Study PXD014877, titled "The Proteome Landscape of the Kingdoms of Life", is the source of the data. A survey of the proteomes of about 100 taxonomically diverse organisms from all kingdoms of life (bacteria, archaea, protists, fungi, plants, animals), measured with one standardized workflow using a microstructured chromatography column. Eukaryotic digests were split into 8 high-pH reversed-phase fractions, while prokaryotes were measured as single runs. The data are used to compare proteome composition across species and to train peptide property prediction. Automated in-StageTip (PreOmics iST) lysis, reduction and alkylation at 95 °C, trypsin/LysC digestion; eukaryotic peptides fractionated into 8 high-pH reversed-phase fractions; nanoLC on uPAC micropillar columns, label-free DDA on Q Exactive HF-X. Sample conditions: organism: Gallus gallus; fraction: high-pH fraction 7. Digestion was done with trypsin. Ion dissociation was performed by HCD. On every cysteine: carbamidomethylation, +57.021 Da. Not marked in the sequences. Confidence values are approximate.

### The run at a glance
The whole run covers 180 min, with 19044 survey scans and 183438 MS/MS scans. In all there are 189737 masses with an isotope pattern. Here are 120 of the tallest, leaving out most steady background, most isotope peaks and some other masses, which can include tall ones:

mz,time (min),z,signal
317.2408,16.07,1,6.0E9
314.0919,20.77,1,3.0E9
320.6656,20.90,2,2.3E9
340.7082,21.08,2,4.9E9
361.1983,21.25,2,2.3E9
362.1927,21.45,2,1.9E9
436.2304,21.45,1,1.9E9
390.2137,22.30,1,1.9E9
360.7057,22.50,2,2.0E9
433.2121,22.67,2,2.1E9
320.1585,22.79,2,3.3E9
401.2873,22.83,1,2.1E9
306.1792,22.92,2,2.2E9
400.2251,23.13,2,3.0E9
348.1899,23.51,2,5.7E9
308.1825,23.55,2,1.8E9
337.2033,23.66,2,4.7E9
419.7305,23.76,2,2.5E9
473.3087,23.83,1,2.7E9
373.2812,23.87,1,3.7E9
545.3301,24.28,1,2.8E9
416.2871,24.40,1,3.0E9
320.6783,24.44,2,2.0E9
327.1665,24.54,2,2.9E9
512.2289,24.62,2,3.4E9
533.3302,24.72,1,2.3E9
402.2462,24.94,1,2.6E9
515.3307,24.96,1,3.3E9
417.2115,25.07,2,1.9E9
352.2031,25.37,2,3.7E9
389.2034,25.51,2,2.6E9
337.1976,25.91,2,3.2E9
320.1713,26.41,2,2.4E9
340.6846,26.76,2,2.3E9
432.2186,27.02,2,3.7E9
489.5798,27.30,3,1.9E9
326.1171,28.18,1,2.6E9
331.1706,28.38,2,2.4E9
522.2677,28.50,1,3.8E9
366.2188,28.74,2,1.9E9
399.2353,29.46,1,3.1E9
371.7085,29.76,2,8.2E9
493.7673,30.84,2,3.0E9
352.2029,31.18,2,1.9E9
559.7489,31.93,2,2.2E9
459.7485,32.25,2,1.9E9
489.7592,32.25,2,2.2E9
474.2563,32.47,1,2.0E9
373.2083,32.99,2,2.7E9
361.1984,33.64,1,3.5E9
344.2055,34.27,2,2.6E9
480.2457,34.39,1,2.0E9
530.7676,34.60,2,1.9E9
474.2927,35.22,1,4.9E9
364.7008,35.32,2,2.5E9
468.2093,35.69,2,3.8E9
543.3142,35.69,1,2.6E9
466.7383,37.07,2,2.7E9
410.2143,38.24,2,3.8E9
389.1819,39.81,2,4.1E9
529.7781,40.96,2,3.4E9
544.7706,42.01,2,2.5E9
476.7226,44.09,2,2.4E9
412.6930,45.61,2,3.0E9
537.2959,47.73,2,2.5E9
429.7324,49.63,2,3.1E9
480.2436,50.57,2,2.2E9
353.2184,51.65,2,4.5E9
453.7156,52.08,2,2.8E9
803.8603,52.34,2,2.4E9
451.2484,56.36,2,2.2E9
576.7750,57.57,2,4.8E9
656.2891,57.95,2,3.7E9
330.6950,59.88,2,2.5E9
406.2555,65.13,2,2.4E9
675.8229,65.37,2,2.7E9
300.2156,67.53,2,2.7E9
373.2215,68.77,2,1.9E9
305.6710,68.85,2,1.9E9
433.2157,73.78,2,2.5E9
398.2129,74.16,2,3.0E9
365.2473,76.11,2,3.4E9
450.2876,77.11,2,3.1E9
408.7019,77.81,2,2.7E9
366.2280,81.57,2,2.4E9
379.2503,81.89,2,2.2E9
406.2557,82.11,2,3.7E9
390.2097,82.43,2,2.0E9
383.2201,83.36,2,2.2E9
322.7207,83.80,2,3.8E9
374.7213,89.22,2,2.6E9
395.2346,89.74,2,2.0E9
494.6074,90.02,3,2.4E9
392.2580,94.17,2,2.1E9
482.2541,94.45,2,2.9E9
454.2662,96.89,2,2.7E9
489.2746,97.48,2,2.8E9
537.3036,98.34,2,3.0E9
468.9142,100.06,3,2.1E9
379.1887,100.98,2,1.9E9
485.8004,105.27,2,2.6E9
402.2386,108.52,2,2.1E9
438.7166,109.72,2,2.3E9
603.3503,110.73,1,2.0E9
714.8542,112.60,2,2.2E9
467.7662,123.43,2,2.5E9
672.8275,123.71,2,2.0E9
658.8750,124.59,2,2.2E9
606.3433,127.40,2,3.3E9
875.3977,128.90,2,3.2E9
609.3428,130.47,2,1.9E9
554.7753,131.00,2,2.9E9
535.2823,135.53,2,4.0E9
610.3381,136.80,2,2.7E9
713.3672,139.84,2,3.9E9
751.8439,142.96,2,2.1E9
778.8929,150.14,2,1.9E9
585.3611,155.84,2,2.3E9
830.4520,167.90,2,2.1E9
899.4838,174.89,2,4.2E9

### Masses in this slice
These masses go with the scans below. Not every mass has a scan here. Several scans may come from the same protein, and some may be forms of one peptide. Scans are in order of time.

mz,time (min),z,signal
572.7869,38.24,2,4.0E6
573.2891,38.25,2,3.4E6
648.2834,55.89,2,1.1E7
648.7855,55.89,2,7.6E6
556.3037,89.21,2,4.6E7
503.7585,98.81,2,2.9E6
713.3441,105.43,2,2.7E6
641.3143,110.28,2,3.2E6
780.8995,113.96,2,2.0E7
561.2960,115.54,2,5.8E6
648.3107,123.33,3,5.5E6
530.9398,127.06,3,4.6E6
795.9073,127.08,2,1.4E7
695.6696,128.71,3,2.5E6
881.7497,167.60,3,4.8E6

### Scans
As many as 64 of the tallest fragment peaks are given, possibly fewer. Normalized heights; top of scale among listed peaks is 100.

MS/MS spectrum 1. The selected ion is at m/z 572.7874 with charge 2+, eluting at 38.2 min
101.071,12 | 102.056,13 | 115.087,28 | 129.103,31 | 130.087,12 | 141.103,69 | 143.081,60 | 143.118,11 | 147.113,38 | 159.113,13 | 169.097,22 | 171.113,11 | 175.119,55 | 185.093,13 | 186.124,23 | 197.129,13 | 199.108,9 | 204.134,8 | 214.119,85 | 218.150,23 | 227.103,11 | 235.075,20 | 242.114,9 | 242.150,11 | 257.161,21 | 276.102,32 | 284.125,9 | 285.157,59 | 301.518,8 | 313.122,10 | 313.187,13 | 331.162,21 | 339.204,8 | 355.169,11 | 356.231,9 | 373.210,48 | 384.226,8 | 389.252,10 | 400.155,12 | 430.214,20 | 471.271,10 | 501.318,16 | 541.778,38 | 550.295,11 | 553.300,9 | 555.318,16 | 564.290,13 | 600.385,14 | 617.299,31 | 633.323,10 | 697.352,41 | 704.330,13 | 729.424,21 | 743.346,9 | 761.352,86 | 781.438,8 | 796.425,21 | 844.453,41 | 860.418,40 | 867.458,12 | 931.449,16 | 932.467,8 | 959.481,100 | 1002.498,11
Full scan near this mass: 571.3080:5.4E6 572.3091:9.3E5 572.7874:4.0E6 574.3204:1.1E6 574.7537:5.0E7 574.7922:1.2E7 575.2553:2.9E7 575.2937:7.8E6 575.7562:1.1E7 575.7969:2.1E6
Interpretation: AAAAVGSPM(ox)PEK
Conf.: very high, 99%
Fragment matches:
- 761.352: y7
- 214.119: b3
- 143.081: b2
- 285.157: b4
- 373.210: y3
- 697.352: y7-CH4SO
- 860.418: y8
- 147.113: y1
- 617.299: y5
- 129.103: y1-H2O
- 115.087: a2
- 186.124: a3
- 796.425: y8-CH4SO
- 257.161: a4
- 704.330: y6
- 313.187: internal AAAV
- 102.056: E immonium
- 867.458: y9-CH4SO
- 130.087: y1-NH3
- 242.150: internal AAV
- 1002.498: y10
- 553.300: y5-CH4SO
- 743.346: y7-H2O
- 356.231: a5
- 242.114: internal GSP
- 384.226: b5

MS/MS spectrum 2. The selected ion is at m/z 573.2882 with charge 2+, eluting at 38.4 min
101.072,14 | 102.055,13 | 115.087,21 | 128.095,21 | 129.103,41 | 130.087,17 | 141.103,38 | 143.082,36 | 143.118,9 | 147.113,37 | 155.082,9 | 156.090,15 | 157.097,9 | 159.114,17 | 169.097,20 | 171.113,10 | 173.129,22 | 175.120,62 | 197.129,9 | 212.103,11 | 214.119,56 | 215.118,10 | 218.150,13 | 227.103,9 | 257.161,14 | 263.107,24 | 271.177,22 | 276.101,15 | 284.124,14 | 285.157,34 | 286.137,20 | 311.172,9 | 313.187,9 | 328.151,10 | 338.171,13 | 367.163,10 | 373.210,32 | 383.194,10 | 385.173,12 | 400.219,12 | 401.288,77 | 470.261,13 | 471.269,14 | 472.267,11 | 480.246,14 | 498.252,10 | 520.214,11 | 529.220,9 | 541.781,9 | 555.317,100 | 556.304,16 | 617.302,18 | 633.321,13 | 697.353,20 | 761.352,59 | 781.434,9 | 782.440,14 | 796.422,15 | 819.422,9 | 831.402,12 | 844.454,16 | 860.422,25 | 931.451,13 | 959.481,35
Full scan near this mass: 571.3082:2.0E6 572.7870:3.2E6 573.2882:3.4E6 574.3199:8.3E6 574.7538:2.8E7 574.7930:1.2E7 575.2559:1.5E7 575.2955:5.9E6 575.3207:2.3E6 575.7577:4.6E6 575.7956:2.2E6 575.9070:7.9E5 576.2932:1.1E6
Interpretation: AAAAVGSPM(ox)PEK via the M+1 peak
Conf.: very high, 99%
Fragment matches:
- 761.352: y7
- 214.119: b3
- 129.103: y1-H2O
- 147.113: y1
- 143.082: b2
- 285.157: b4
- 373.210: y3
- 860.422: y8
- 115.087: a2
- 697.353: y7-CH4SO
- 617.302: y5
- 130.087: y1-NH3
- 796.422: y8-CH4SO
- 257.161: a4
- 102.055: E immonium
- 931.451: y9
- 313.187: internal AAAV

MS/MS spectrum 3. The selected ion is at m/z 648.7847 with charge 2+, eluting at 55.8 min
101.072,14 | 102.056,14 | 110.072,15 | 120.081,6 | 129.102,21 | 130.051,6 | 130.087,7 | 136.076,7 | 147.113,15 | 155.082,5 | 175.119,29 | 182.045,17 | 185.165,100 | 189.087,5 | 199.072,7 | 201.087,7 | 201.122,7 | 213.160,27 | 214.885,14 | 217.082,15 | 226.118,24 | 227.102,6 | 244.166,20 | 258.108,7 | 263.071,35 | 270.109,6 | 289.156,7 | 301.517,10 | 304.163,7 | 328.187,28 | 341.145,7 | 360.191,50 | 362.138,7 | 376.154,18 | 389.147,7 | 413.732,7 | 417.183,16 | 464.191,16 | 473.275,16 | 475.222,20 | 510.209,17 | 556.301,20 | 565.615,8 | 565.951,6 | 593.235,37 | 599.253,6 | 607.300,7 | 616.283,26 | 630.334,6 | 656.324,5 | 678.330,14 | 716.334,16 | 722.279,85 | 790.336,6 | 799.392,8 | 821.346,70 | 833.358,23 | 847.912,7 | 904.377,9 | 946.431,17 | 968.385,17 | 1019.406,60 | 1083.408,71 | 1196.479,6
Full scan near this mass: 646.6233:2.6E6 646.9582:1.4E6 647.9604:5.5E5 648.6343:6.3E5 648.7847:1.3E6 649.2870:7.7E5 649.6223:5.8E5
Interpretation: VLDM(ox)VEECER via the M+1 peak
Conf.: very high, 99%
Fragment matches:
- 185.165: a2
- 722.279: y5
- 1083.408: y8
- 821.346: y6
- 1019.406: y8-CH4SO
- 593.235: y4
- 263.071: internal DM(ox)
- 175.119: y1
- 328.187: b3
- 213.160: b2
- 616.283: precursor-CH4SO(2+)
- 475.222: b4
- 376.154: internal LDM(ox)
- 968.385: y7
- 464.191: y3
- 102.056: E immonium
- 904.377: y7-CH4SO
- 362.138: internal DM(ox)V
- 304.163: y2

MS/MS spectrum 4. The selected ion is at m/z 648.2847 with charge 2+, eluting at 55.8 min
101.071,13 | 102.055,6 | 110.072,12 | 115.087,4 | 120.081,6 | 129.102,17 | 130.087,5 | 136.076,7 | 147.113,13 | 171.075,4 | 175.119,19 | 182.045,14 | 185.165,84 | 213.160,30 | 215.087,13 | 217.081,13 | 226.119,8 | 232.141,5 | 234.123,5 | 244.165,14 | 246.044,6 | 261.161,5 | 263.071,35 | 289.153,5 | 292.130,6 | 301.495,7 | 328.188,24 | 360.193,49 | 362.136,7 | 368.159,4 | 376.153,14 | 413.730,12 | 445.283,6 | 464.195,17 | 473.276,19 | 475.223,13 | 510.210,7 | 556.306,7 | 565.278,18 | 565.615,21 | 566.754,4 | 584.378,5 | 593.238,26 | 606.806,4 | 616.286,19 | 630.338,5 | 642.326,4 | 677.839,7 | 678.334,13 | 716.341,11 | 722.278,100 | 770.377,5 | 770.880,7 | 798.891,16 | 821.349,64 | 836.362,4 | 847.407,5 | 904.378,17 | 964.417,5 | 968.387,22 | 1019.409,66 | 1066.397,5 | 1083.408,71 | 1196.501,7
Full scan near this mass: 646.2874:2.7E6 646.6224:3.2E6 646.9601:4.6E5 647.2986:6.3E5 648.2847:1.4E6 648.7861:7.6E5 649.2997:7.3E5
Interpretation: VLDM(ox)VEECER
Conf.: very high, 99%
Fragment matches:
- 722.278: y5
- 185.165: a2
- 1083.408: y8
- 1019.409: y8-CH4SO
- 821.349: y6
- 263.071: internal DM(ox)
- 213.160: b2
- 593.238: y4
- 328.188: b3
- 968.387: y7
- 616.286: precursor-CH4SO(2+)
- 175.119: y1
- 464.195: y3
- 376.153: internal LDM(ox)
- 475.223: b4
- 1196.501: y9
- 362.136: internal DM(ox)V
- 102.055: E immonium
- 1066.397: y8-NH3

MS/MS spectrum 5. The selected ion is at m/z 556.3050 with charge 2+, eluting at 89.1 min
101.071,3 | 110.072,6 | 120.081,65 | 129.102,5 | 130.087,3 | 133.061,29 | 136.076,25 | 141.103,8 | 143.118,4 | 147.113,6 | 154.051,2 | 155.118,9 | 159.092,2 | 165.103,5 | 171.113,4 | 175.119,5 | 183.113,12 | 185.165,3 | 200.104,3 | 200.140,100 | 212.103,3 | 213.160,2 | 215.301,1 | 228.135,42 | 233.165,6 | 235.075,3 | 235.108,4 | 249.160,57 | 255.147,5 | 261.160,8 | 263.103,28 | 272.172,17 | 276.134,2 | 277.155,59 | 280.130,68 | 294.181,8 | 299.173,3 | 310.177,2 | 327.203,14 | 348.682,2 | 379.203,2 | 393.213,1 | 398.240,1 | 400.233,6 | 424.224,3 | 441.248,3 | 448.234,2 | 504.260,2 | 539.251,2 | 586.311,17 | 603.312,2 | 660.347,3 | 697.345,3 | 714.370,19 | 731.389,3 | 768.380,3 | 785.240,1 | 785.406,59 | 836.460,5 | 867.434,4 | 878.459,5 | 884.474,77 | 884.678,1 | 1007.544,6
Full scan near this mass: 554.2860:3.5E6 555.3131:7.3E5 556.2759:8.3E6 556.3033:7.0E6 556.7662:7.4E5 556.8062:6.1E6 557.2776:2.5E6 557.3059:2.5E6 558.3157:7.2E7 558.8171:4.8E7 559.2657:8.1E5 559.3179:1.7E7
Interpretation: NIVAQWQPR
Conf.: very high, 99%
Fragment matches:
- 200.140: a2
- 884.474: y7
- 785.406: y6
- 228.135: b2
- 714.370: y5
- 272.172: y2
- 586.311: y4
- 327.203: b3
- 400.233: y3
- 175.119: y1
- 255.147: y2-NH3
- 171.113: internal VA
- 143.118: internal VA-CO
- 299.173: internal VAQ
- 101.071: Q immonium
- 697.345: y5-NH3
- 200.104: internal AQ
- 185.165: internal IV-CO
- 768.380: y6-NH3
- 159.092: W immonium
- 213.160: internal IV
- 310.177: b3-NH3
- 398.240: b4

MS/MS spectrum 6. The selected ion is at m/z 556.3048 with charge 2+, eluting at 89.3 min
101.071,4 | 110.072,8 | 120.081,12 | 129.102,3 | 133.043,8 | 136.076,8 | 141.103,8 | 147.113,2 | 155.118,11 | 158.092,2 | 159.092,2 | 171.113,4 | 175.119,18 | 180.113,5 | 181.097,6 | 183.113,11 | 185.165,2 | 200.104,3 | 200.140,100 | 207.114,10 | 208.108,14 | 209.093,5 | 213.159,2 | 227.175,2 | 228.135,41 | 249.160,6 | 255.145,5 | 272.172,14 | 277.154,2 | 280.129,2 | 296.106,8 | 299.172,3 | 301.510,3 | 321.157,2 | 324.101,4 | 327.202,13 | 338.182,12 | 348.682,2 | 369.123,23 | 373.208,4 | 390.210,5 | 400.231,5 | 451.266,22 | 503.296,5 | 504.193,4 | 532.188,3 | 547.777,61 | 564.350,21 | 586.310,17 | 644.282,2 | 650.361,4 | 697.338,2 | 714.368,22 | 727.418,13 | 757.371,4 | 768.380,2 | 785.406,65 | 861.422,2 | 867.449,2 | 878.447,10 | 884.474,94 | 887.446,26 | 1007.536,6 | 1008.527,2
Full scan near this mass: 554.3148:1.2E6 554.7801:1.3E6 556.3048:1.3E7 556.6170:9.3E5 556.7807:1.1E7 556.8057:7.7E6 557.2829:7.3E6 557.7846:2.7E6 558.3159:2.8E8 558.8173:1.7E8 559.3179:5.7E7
Same precursor as scan 5 and at about the same time. Recurring here: that scan's b3, y1, y2, y3, y4, y5, y6 and y7.
Interpretation: NIVAQWQPR
Conf.: very high, 99%
Fragment matches:
- 200.140: a2
- 884.474: y7
- 785.406: y6
- 228.135: b2
- 714.368: y5
- 175.119: y1
- 586.310: y4
- 272.172: y2
- 327.202: b3
- 255.145: y2-NH3
- 400.231: y3
- 101.071: Q immonium
- 171.113: internal VA
- 299.172: internal VAQ
- 200.104: internal AQ
- 185.165: internal IV-CO
- 159.092: W immonium
- 158.092: y1-NH3
- 768.380: y6-NH3
- 213.159: internal IV
- 697.338: y5-NH3
- 867.449: y7-NH3

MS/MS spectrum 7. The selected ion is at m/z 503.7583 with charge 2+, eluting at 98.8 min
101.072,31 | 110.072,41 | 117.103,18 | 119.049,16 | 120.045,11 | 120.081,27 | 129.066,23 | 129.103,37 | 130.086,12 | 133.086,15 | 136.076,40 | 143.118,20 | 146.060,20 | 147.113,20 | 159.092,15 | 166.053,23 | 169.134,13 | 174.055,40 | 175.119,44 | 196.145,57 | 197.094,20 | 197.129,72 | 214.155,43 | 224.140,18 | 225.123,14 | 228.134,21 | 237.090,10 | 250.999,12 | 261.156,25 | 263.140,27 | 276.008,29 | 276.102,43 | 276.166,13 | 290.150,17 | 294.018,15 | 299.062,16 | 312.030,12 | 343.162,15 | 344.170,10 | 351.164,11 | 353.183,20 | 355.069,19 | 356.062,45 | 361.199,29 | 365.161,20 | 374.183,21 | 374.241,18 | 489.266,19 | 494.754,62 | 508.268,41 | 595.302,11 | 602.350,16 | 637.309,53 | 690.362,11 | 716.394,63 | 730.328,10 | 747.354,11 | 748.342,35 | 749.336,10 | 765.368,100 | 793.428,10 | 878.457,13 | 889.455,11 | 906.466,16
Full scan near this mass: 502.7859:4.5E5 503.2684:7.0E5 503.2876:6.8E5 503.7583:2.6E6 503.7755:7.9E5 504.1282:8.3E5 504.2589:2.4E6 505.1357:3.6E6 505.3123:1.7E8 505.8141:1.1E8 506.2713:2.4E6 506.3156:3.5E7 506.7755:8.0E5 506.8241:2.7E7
Interpretation: QIQEFWR
Conf.: very high, 99%
Fragment matches:
- 765.368: y5
- 494.754: precursor-H2O(2+)
- 637.309: y4
- 175.119: y1
- 214.155: a2
- 508.268: y3
- 748.342: y5-NH3
- 101.072: a1
- 361.199: y2
- 120.081: F immonium
- 374.183: y5-H2O(2+)
- 353.183: b3-NH3
- 224.140: b2-H2O
- 159.092: W immonium
- 225.123: b2-NH3
- 878.457: y6
- 747.354: y5-H2O
- 344.170: y2-NH3

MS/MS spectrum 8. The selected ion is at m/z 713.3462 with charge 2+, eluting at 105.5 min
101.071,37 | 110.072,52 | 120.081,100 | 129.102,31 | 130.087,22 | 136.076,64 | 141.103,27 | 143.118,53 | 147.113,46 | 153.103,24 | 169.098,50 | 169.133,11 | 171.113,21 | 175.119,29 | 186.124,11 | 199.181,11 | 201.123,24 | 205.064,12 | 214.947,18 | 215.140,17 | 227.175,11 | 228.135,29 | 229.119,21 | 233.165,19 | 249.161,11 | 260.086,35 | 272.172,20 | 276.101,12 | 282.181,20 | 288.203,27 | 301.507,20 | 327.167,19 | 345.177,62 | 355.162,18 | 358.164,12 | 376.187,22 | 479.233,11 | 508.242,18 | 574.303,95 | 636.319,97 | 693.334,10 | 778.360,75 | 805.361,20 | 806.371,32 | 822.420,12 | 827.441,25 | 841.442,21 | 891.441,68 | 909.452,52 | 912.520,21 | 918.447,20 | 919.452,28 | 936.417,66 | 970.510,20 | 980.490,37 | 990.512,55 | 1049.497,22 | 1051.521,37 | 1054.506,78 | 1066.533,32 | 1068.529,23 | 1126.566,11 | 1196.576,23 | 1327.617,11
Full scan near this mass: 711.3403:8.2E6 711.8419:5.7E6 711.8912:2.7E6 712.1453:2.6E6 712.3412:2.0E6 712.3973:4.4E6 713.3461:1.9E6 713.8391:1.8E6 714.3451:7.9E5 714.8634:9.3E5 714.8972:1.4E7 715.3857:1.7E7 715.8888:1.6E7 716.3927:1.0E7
Interpretation: GIGM(ox)AASSVPMNFK
Conf.: very high, 99%
Fragment matches:
- 120.081: F immonium
- 636.319: y5
- 891.441: y8-H2O
- 345.177: internal ASSV
- 143.118: a2
- 909.452: y8
- 147.113: y1
- 980.490: y9
- 1051.521: y10
- 129.102: y1-H2O
- 228.135: b3
- 153.103: b2-H2O
- 130.087: y1-NH3
- 171.113: b2
- 276.101: internal GM(ox)A
- 822.420: y7

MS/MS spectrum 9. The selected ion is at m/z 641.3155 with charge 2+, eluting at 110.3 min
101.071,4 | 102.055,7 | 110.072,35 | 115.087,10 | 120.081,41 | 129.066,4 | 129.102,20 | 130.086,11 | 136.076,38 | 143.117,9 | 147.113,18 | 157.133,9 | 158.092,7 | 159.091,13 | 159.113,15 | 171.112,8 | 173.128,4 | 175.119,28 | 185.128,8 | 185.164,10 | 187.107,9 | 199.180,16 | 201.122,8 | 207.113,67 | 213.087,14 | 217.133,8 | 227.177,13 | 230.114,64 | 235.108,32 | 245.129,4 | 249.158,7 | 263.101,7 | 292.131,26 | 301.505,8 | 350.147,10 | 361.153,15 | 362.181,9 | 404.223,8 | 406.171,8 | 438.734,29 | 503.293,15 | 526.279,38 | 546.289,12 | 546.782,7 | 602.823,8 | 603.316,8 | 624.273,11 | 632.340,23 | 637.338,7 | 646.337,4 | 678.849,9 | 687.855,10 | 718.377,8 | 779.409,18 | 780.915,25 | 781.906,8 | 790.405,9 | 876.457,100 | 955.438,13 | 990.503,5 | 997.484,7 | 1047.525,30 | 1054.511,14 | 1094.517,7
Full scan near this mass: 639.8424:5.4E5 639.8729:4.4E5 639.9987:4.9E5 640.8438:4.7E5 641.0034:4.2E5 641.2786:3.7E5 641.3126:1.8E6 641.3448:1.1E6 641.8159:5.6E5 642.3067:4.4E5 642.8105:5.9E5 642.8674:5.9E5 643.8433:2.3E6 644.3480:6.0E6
Interpretation: SFGNPFEVQTR
Conf.: very high, 99%
Fragment matches:
- 876.457: y7
- 207.113: a2
- 230.114: internal QT
- 120.081: F immonium
- 235.108: b2
- 1047.525: y9
- 438.734: y7(2+)
- 175.119: y1
- 292.131: b3
- 632.340: y5
- 779.409: y6
- 503.293: y4
- 406.171: b4
- 217.133: internal PF-CO
- 404.223: y3
- 158.092: y1-NH3
- 102.055: E immonium
- 990.503: y8
- 101.071: Q immonium
- 245.129: internal PF

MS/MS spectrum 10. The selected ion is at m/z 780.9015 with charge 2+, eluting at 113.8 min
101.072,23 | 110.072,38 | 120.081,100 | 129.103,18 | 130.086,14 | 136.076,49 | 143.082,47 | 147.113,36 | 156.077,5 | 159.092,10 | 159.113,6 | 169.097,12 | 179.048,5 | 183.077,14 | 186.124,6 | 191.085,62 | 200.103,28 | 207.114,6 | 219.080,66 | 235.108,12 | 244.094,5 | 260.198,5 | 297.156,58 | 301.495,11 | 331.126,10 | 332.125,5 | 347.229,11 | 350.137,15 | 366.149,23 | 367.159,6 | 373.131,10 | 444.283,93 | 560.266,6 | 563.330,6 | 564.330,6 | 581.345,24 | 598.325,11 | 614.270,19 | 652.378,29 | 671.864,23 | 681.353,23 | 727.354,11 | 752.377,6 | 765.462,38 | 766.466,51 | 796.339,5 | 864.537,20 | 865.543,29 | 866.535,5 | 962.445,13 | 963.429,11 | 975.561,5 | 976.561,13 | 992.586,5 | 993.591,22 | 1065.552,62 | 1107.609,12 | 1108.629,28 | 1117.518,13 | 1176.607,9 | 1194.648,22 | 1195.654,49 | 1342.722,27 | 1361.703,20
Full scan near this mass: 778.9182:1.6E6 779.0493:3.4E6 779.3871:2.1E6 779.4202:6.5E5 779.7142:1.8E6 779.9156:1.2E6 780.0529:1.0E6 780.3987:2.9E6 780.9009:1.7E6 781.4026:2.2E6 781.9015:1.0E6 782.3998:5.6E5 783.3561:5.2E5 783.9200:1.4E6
Interpretation: SMFSDQVLAHPSIK via the M+1 peak
Conf.: very high, 99%
Fragment matches:
- 120.081: F immonium
- 444.283: y4
- 219.080: b2
- 191.085: a2
- 766.466: y7+i
- 1195.654: y11+i
- 765.462: y7
- 110.072: H immonium
- 147.113: y1
- 865.543: y8+i
- 652.378: y6
- 581.345: y5
- 101.072: Q immonium
- 366.149: b3
- 1194.648: y11
- 993.591: y9+i
- 864.537: y8
- 129.103: y1-H2O
- 350.137: internal FSD
- 130.086: y1-NH3
- 976.561: y9-NH3+i
- 1107.609: y10
- 235.108: internal FS
- 347.229: y3
- 331.126: internal SDQ
- 207.114: internal FS-CO
- 564.330: y5-H2O+i
- 563.330: y5-H2O
- 992.586: y9
- 332.125: internal FSD-H2O
- 975.561: y9-NH3
- 244.094: internal DQ
- 260.198: y2

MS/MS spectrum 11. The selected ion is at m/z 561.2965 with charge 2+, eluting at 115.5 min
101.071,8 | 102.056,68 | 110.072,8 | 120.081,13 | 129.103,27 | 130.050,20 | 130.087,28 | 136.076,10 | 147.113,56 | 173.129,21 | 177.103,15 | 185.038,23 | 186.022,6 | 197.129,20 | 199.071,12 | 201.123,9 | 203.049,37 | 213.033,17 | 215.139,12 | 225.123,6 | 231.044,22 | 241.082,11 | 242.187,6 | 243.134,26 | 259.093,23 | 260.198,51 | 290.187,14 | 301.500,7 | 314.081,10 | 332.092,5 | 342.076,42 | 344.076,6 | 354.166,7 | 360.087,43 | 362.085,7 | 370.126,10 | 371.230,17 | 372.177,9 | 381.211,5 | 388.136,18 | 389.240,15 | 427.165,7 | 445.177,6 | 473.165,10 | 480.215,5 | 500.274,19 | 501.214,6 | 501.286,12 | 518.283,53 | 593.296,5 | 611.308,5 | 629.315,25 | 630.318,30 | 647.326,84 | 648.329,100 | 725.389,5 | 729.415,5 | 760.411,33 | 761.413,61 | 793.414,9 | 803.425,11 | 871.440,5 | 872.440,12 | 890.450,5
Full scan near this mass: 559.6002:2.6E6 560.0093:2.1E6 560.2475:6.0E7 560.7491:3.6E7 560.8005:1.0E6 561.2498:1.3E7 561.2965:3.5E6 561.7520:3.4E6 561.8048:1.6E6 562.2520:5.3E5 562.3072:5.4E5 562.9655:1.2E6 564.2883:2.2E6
Interpretation: SLQSLIDM(ox)AK
Conf.: moderate, 70%
Not ruled out: EEINFVEIK via the M+1 peak (very low, 15%)
More than one peptide fits the precursor and some of the fragments.
Fragment matches, taking the likeliest candidate:
- 147.113: y1
- 130.087: y1-NH3
- 129.103: y1-H2O
- 173.129: a2
- 201.123: b2
- 793.414: y7
- 101.071: Q immonium
- 593.296: y5
- 729.415: y7-CH4SO
- 480.215: y4

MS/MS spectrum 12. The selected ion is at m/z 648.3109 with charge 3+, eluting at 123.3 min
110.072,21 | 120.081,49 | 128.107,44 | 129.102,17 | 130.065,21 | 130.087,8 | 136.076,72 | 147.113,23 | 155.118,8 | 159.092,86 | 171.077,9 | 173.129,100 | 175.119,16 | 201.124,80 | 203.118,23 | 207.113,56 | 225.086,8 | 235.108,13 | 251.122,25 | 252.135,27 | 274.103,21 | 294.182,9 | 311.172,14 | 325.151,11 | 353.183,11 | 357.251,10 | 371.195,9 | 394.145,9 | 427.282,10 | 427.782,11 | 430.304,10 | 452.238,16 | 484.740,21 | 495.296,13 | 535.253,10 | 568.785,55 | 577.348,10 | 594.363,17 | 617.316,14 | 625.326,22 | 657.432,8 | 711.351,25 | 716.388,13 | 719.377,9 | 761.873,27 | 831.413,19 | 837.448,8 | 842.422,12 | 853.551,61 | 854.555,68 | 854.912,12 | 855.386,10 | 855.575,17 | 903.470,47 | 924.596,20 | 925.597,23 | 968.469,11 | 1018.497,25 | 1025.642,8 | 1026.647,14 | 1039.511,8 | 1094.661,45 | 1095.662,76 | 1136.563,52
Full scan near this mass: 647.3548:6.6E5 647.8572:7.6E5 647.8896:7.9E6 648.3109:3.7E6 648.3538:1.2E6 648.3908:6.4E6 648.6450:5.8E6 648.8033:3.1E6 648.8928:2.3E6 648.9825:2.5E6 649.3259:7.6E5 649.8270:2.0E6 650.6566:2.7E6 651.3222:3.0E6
Interpretation: AYWTGDIPAHDVWQQR
Conf.: very high, 99%
Fragment matches:
- 159.092: W immonium
- 136.076: Y immonium
- 207.113: a2
- 568.785: y9(2+)
- 1136.563: y9
- 761.873: y13(2+)
- 711.351: y12(2+)
- 625.326: y10(2+)
- 110.072: H immonium
- 484.740: y7(2+)
- 274.103: internal TGD
- 831.413: y6
- 175.119: y1
- 617.316: y4
- 235.108: b2
- 716.388: y5
- 854.912: y14(2+)
- 968.469: y7
- 1039.511: y8

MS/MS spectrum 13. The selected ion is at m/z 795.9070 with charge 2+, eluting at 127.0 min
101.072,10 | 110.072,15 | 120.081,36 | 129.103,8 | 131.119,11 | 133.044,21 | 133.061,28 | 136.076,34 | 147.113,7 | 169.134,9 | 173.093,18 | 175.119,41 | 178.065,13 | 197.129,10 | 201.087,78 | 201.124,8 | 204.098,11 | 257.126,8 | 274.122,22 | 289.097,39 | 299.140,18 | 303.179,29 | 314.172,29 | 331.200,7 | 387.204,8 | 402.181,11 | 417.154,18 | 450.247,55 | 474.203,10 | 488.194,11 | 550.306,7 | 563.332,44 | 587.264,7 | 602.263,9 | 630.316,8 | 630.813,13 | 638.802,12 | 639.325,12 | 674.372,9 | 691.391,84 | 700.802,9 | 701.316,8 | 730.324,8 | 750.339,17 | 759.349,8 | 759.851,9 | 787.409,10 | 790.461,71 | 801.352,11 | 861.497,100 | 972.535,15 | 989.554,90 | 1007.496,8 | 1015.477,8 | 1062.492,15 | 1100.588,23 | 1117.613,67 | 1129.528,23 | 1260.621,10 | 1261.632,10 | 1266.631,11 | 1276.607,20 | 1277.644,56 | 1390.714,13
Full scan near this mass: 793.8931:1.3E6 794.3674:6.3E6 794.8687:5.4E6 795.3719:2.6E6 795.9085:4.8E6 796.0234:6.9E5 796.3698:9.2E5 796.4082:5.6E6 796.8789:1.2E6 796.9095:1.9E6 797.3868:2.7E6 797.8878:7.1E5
Interpretation: AEICQQAVQLFQR
Conf.: very high, 99%
Fragment matches:
- 861.497: y7
- 989.554: y8
- 691.391: y5
- 201.087: b2
- 790.461: y6
- 1117.613: y9
- 1277.644: y10
- 450.247: y3
- 563.332: y4
- 175.119: y1
- 289.097: internal CQ
- 120.081: F immonium
- 314.172: b3
- 303.179: y2
- 1100.588: y9-NH3
- 274.122: internal IC
- 133.044: C(cam) immonium
- 173.093: a2
- 417.154: internal CQQ
- 972.535: y8-NH3
- 630.813: y10-NH3(2+)
- 639.325: y10(2+)
- 801.352: b7
- 488.194: internal CQQA
- 402.181: internal ICQ
- 474.203: b4
- 1261.632: y10-NH3+i
- 1260.621: y10-NH3
- 101.072: Q immonium
- 602.263: b5
- 730.324: b6
- 257.126: internal QQ

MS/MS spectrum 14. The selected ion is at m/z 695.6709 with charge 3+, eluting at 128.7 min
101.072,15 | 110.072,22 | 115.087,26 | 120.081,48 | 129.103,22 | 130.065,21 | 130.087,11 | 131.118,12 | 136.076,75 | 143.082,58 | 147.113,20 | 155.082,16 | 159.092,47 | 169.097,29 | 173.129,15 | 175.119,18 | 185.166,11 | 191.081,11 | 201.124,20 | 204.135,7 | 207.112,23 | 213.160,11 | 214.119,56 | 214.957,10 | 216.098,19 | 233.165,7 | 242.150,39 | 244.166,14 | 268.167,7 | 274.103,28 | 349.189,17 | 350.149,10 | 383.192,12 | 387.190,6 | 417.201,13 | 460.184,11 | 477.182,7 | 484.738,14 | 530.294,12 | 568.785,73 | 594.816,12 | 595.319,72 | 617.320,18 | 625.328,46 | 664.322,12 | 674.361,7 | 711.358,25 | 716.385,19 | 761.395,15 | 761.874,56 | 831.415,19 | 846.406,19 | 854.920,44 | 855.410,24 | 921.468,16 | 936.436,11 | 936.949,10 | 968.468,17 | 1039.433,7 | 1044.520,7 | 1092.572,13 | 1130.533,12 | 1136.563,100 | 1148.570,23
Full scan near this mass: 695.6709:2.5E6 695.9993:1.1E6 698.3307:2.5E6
Compared with scan 12, the neutral mass is about 142.08 Da heavier. Recurring here: scan 12's y7, y7(2+), y9, y9(2+), y10(2+), y12(2+), y13(2+) and y14(2+).
Interpretation: AAAYWTGDIPAHDVWQQR
Conf.: very high, 99%
Fragment matches:
- 1136.563: y9
- 136.076: Y immonium
- 568.785: y9(2+)
- 143.082: b2
- 761.874: y13(2+)
- 214.119: b3
- 159.092: W immonium
- 625.328: y10(2+)
- 854.920: y14(2+)
- 169.097: internal PA
- 274.103: internal TGD
- 115.087: a2
- 711.358: y12(2+)
- 110.072: H immonium
- 831.415: y6
- 716.385: y5
- 846.406: y14-NH3(2+)
- 617.320: y4
- 175.119: y1
- 968.468: y7
- 101.072: Q immonium
- 484.738: y7(2+)
- 383.192: internal GDIP
- 460.184: internal WTGD
- 936.436: y15(2+)
- 350.149: internal YW
- 387.190: internal TGDI

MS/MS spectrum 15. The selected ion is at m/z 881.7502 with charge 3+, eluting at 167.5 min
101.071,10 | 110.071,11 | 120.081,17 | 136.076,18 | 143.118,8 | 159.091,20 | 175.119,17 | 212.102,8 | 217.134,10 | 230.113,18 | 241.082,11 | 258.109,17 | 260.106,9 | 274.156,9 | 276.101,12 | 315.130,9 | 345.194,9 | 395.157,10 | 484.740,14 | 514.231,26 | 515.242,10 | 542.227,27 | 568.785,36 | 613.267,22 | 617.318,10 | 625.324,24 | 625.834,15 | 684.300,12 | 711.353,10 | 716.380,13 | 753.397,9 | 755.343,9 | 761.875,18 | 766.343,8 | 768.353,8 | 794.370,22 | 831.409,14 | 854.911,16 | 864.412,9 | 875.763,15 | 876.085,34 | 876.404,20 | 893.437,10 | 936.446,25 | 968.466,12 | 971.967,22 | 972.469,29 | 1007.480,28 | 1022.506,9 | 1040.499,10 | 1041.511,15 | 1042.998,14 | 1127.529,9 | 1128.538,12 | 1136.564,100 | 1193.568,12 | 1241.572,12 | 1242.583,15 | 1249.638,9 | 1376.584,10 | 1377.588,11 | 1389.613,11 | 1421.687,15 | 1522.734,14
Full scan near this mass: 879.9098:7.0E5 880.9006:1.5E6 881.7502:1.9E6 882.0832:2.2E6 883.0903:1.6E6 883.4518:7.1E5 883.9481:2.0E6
Against scan 14, the neutral mass is about 558.24 Da heavier. The peaks in common include that scan's y7(2+), y9, y9(2+), y10(2+), y12(2+), y13(2+), y14(2+) and y15(2+).
Interpretation: QEGPFAAAYWTGDIPAHDVWQQR
Conf.: very high, 99%
Fragment matches:
- 1136.564: y9
- 568.785: y9(2+)
- 876.085: precursor-NH3(3+)
- 972.469: y16(2+)+i
- 1007.480: y17(2+)
- 542.227: b5-NH3
- 936.446: y15(2+)
- 625.324: y10(2+)
- 613.267: b6-NH3
- 971.967: y16(2+)
- 159.091: W immonium
- 761.875: y13(2+)
- 136.076: Y immonium
- 230.113: a2
- 258.109: b2
- 175.119: y1
- 120.081: F immonium
- 854.911: y14(2+)
- 1421.687: y12
- 484.740: y7(2+)
- 831.409: y6
- 1042.998: y18(2+)
- 1522.734: y13
- 716.380: y5
- 968.466: y7
- 1193.568: y21(2+)
- 684.300: b7-NH3
- 241.082: b2-NH3
- 1377.588: b13-NH3
- 110.071: H immonium
- 101.071: a1
- 617.318: y4
- 711.353: y12(2+)
- 395.157: b4-NH3
- 1376.584: b13-H2O
- 1249.638: y10
- 755.343: b8-NH3
- 315.130: b3

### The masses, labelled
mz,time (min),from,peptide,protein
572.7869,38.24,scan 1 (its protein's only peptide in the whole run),AAAAVGSPM(ox)PEK,Uncharacterized protein (Q5ZJG9) (rests on one peptide)
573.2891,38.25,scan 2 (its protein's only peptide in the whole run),AAAAVGSPM(ox)PEK via the M+1 peak,Uncharacterized protein (Q5ZJG9) (rests on one peptide)
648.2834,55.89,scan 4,VLDM(ox)VEECER,TFIP11
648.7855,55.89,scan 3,VLDM(ox)VEECER via the M+1 peak,TFIP11
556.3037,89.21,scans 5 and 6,NIVAQWQPR,TFIP11
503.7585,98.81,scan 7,QIQEFWR,SMPD1
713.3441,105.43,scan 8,GIGM(ox)AASSVPMNFK,TFIP11
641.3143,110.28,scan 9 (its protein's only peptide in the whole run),SFGNPFEVQTR,CAMKK1 (rests on one peptide)
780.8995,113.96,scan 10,SMFSDQVLAHPSIK via the M+1 peak,TFIP11
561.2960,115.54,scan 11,SLQSLIDM(ox)AK (uncertain),"TFIP11, if the peptide is right"
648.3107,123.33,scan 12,AYWTGDIPAHDVWQQR,SMPD1
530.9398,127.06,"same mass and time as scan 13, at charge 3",AEICQQAVQLFQR,SMPD1
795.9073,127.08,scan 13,AEICQQAVQLFQR,SMPD1
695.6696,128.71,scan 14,AAAYWTGDIPAHDVWQQR,SMPD1
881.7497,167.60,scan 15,QEGPFAAAYWTGDIPAHDVWQQR,SMPD1

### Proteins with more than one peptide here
- Scans 3, 4, 5, 6, 8 and 10: 4 peptides of Tuftelin-interacting protein 11 (TFIP11, Q5ZII9). These scans cover residues 366-375, 481-489, 678-691 and 751-764 of its 827 residues. Scan 11 may belong here too.
- Scans 7, 12, 13, 14 and 15: 5 peptides of Sphingomyelin phosphodiesterase (SMPD1, A0A8V0X637). These scans cover residues 171-183, 292-314 and 644-650 of its 655 residues.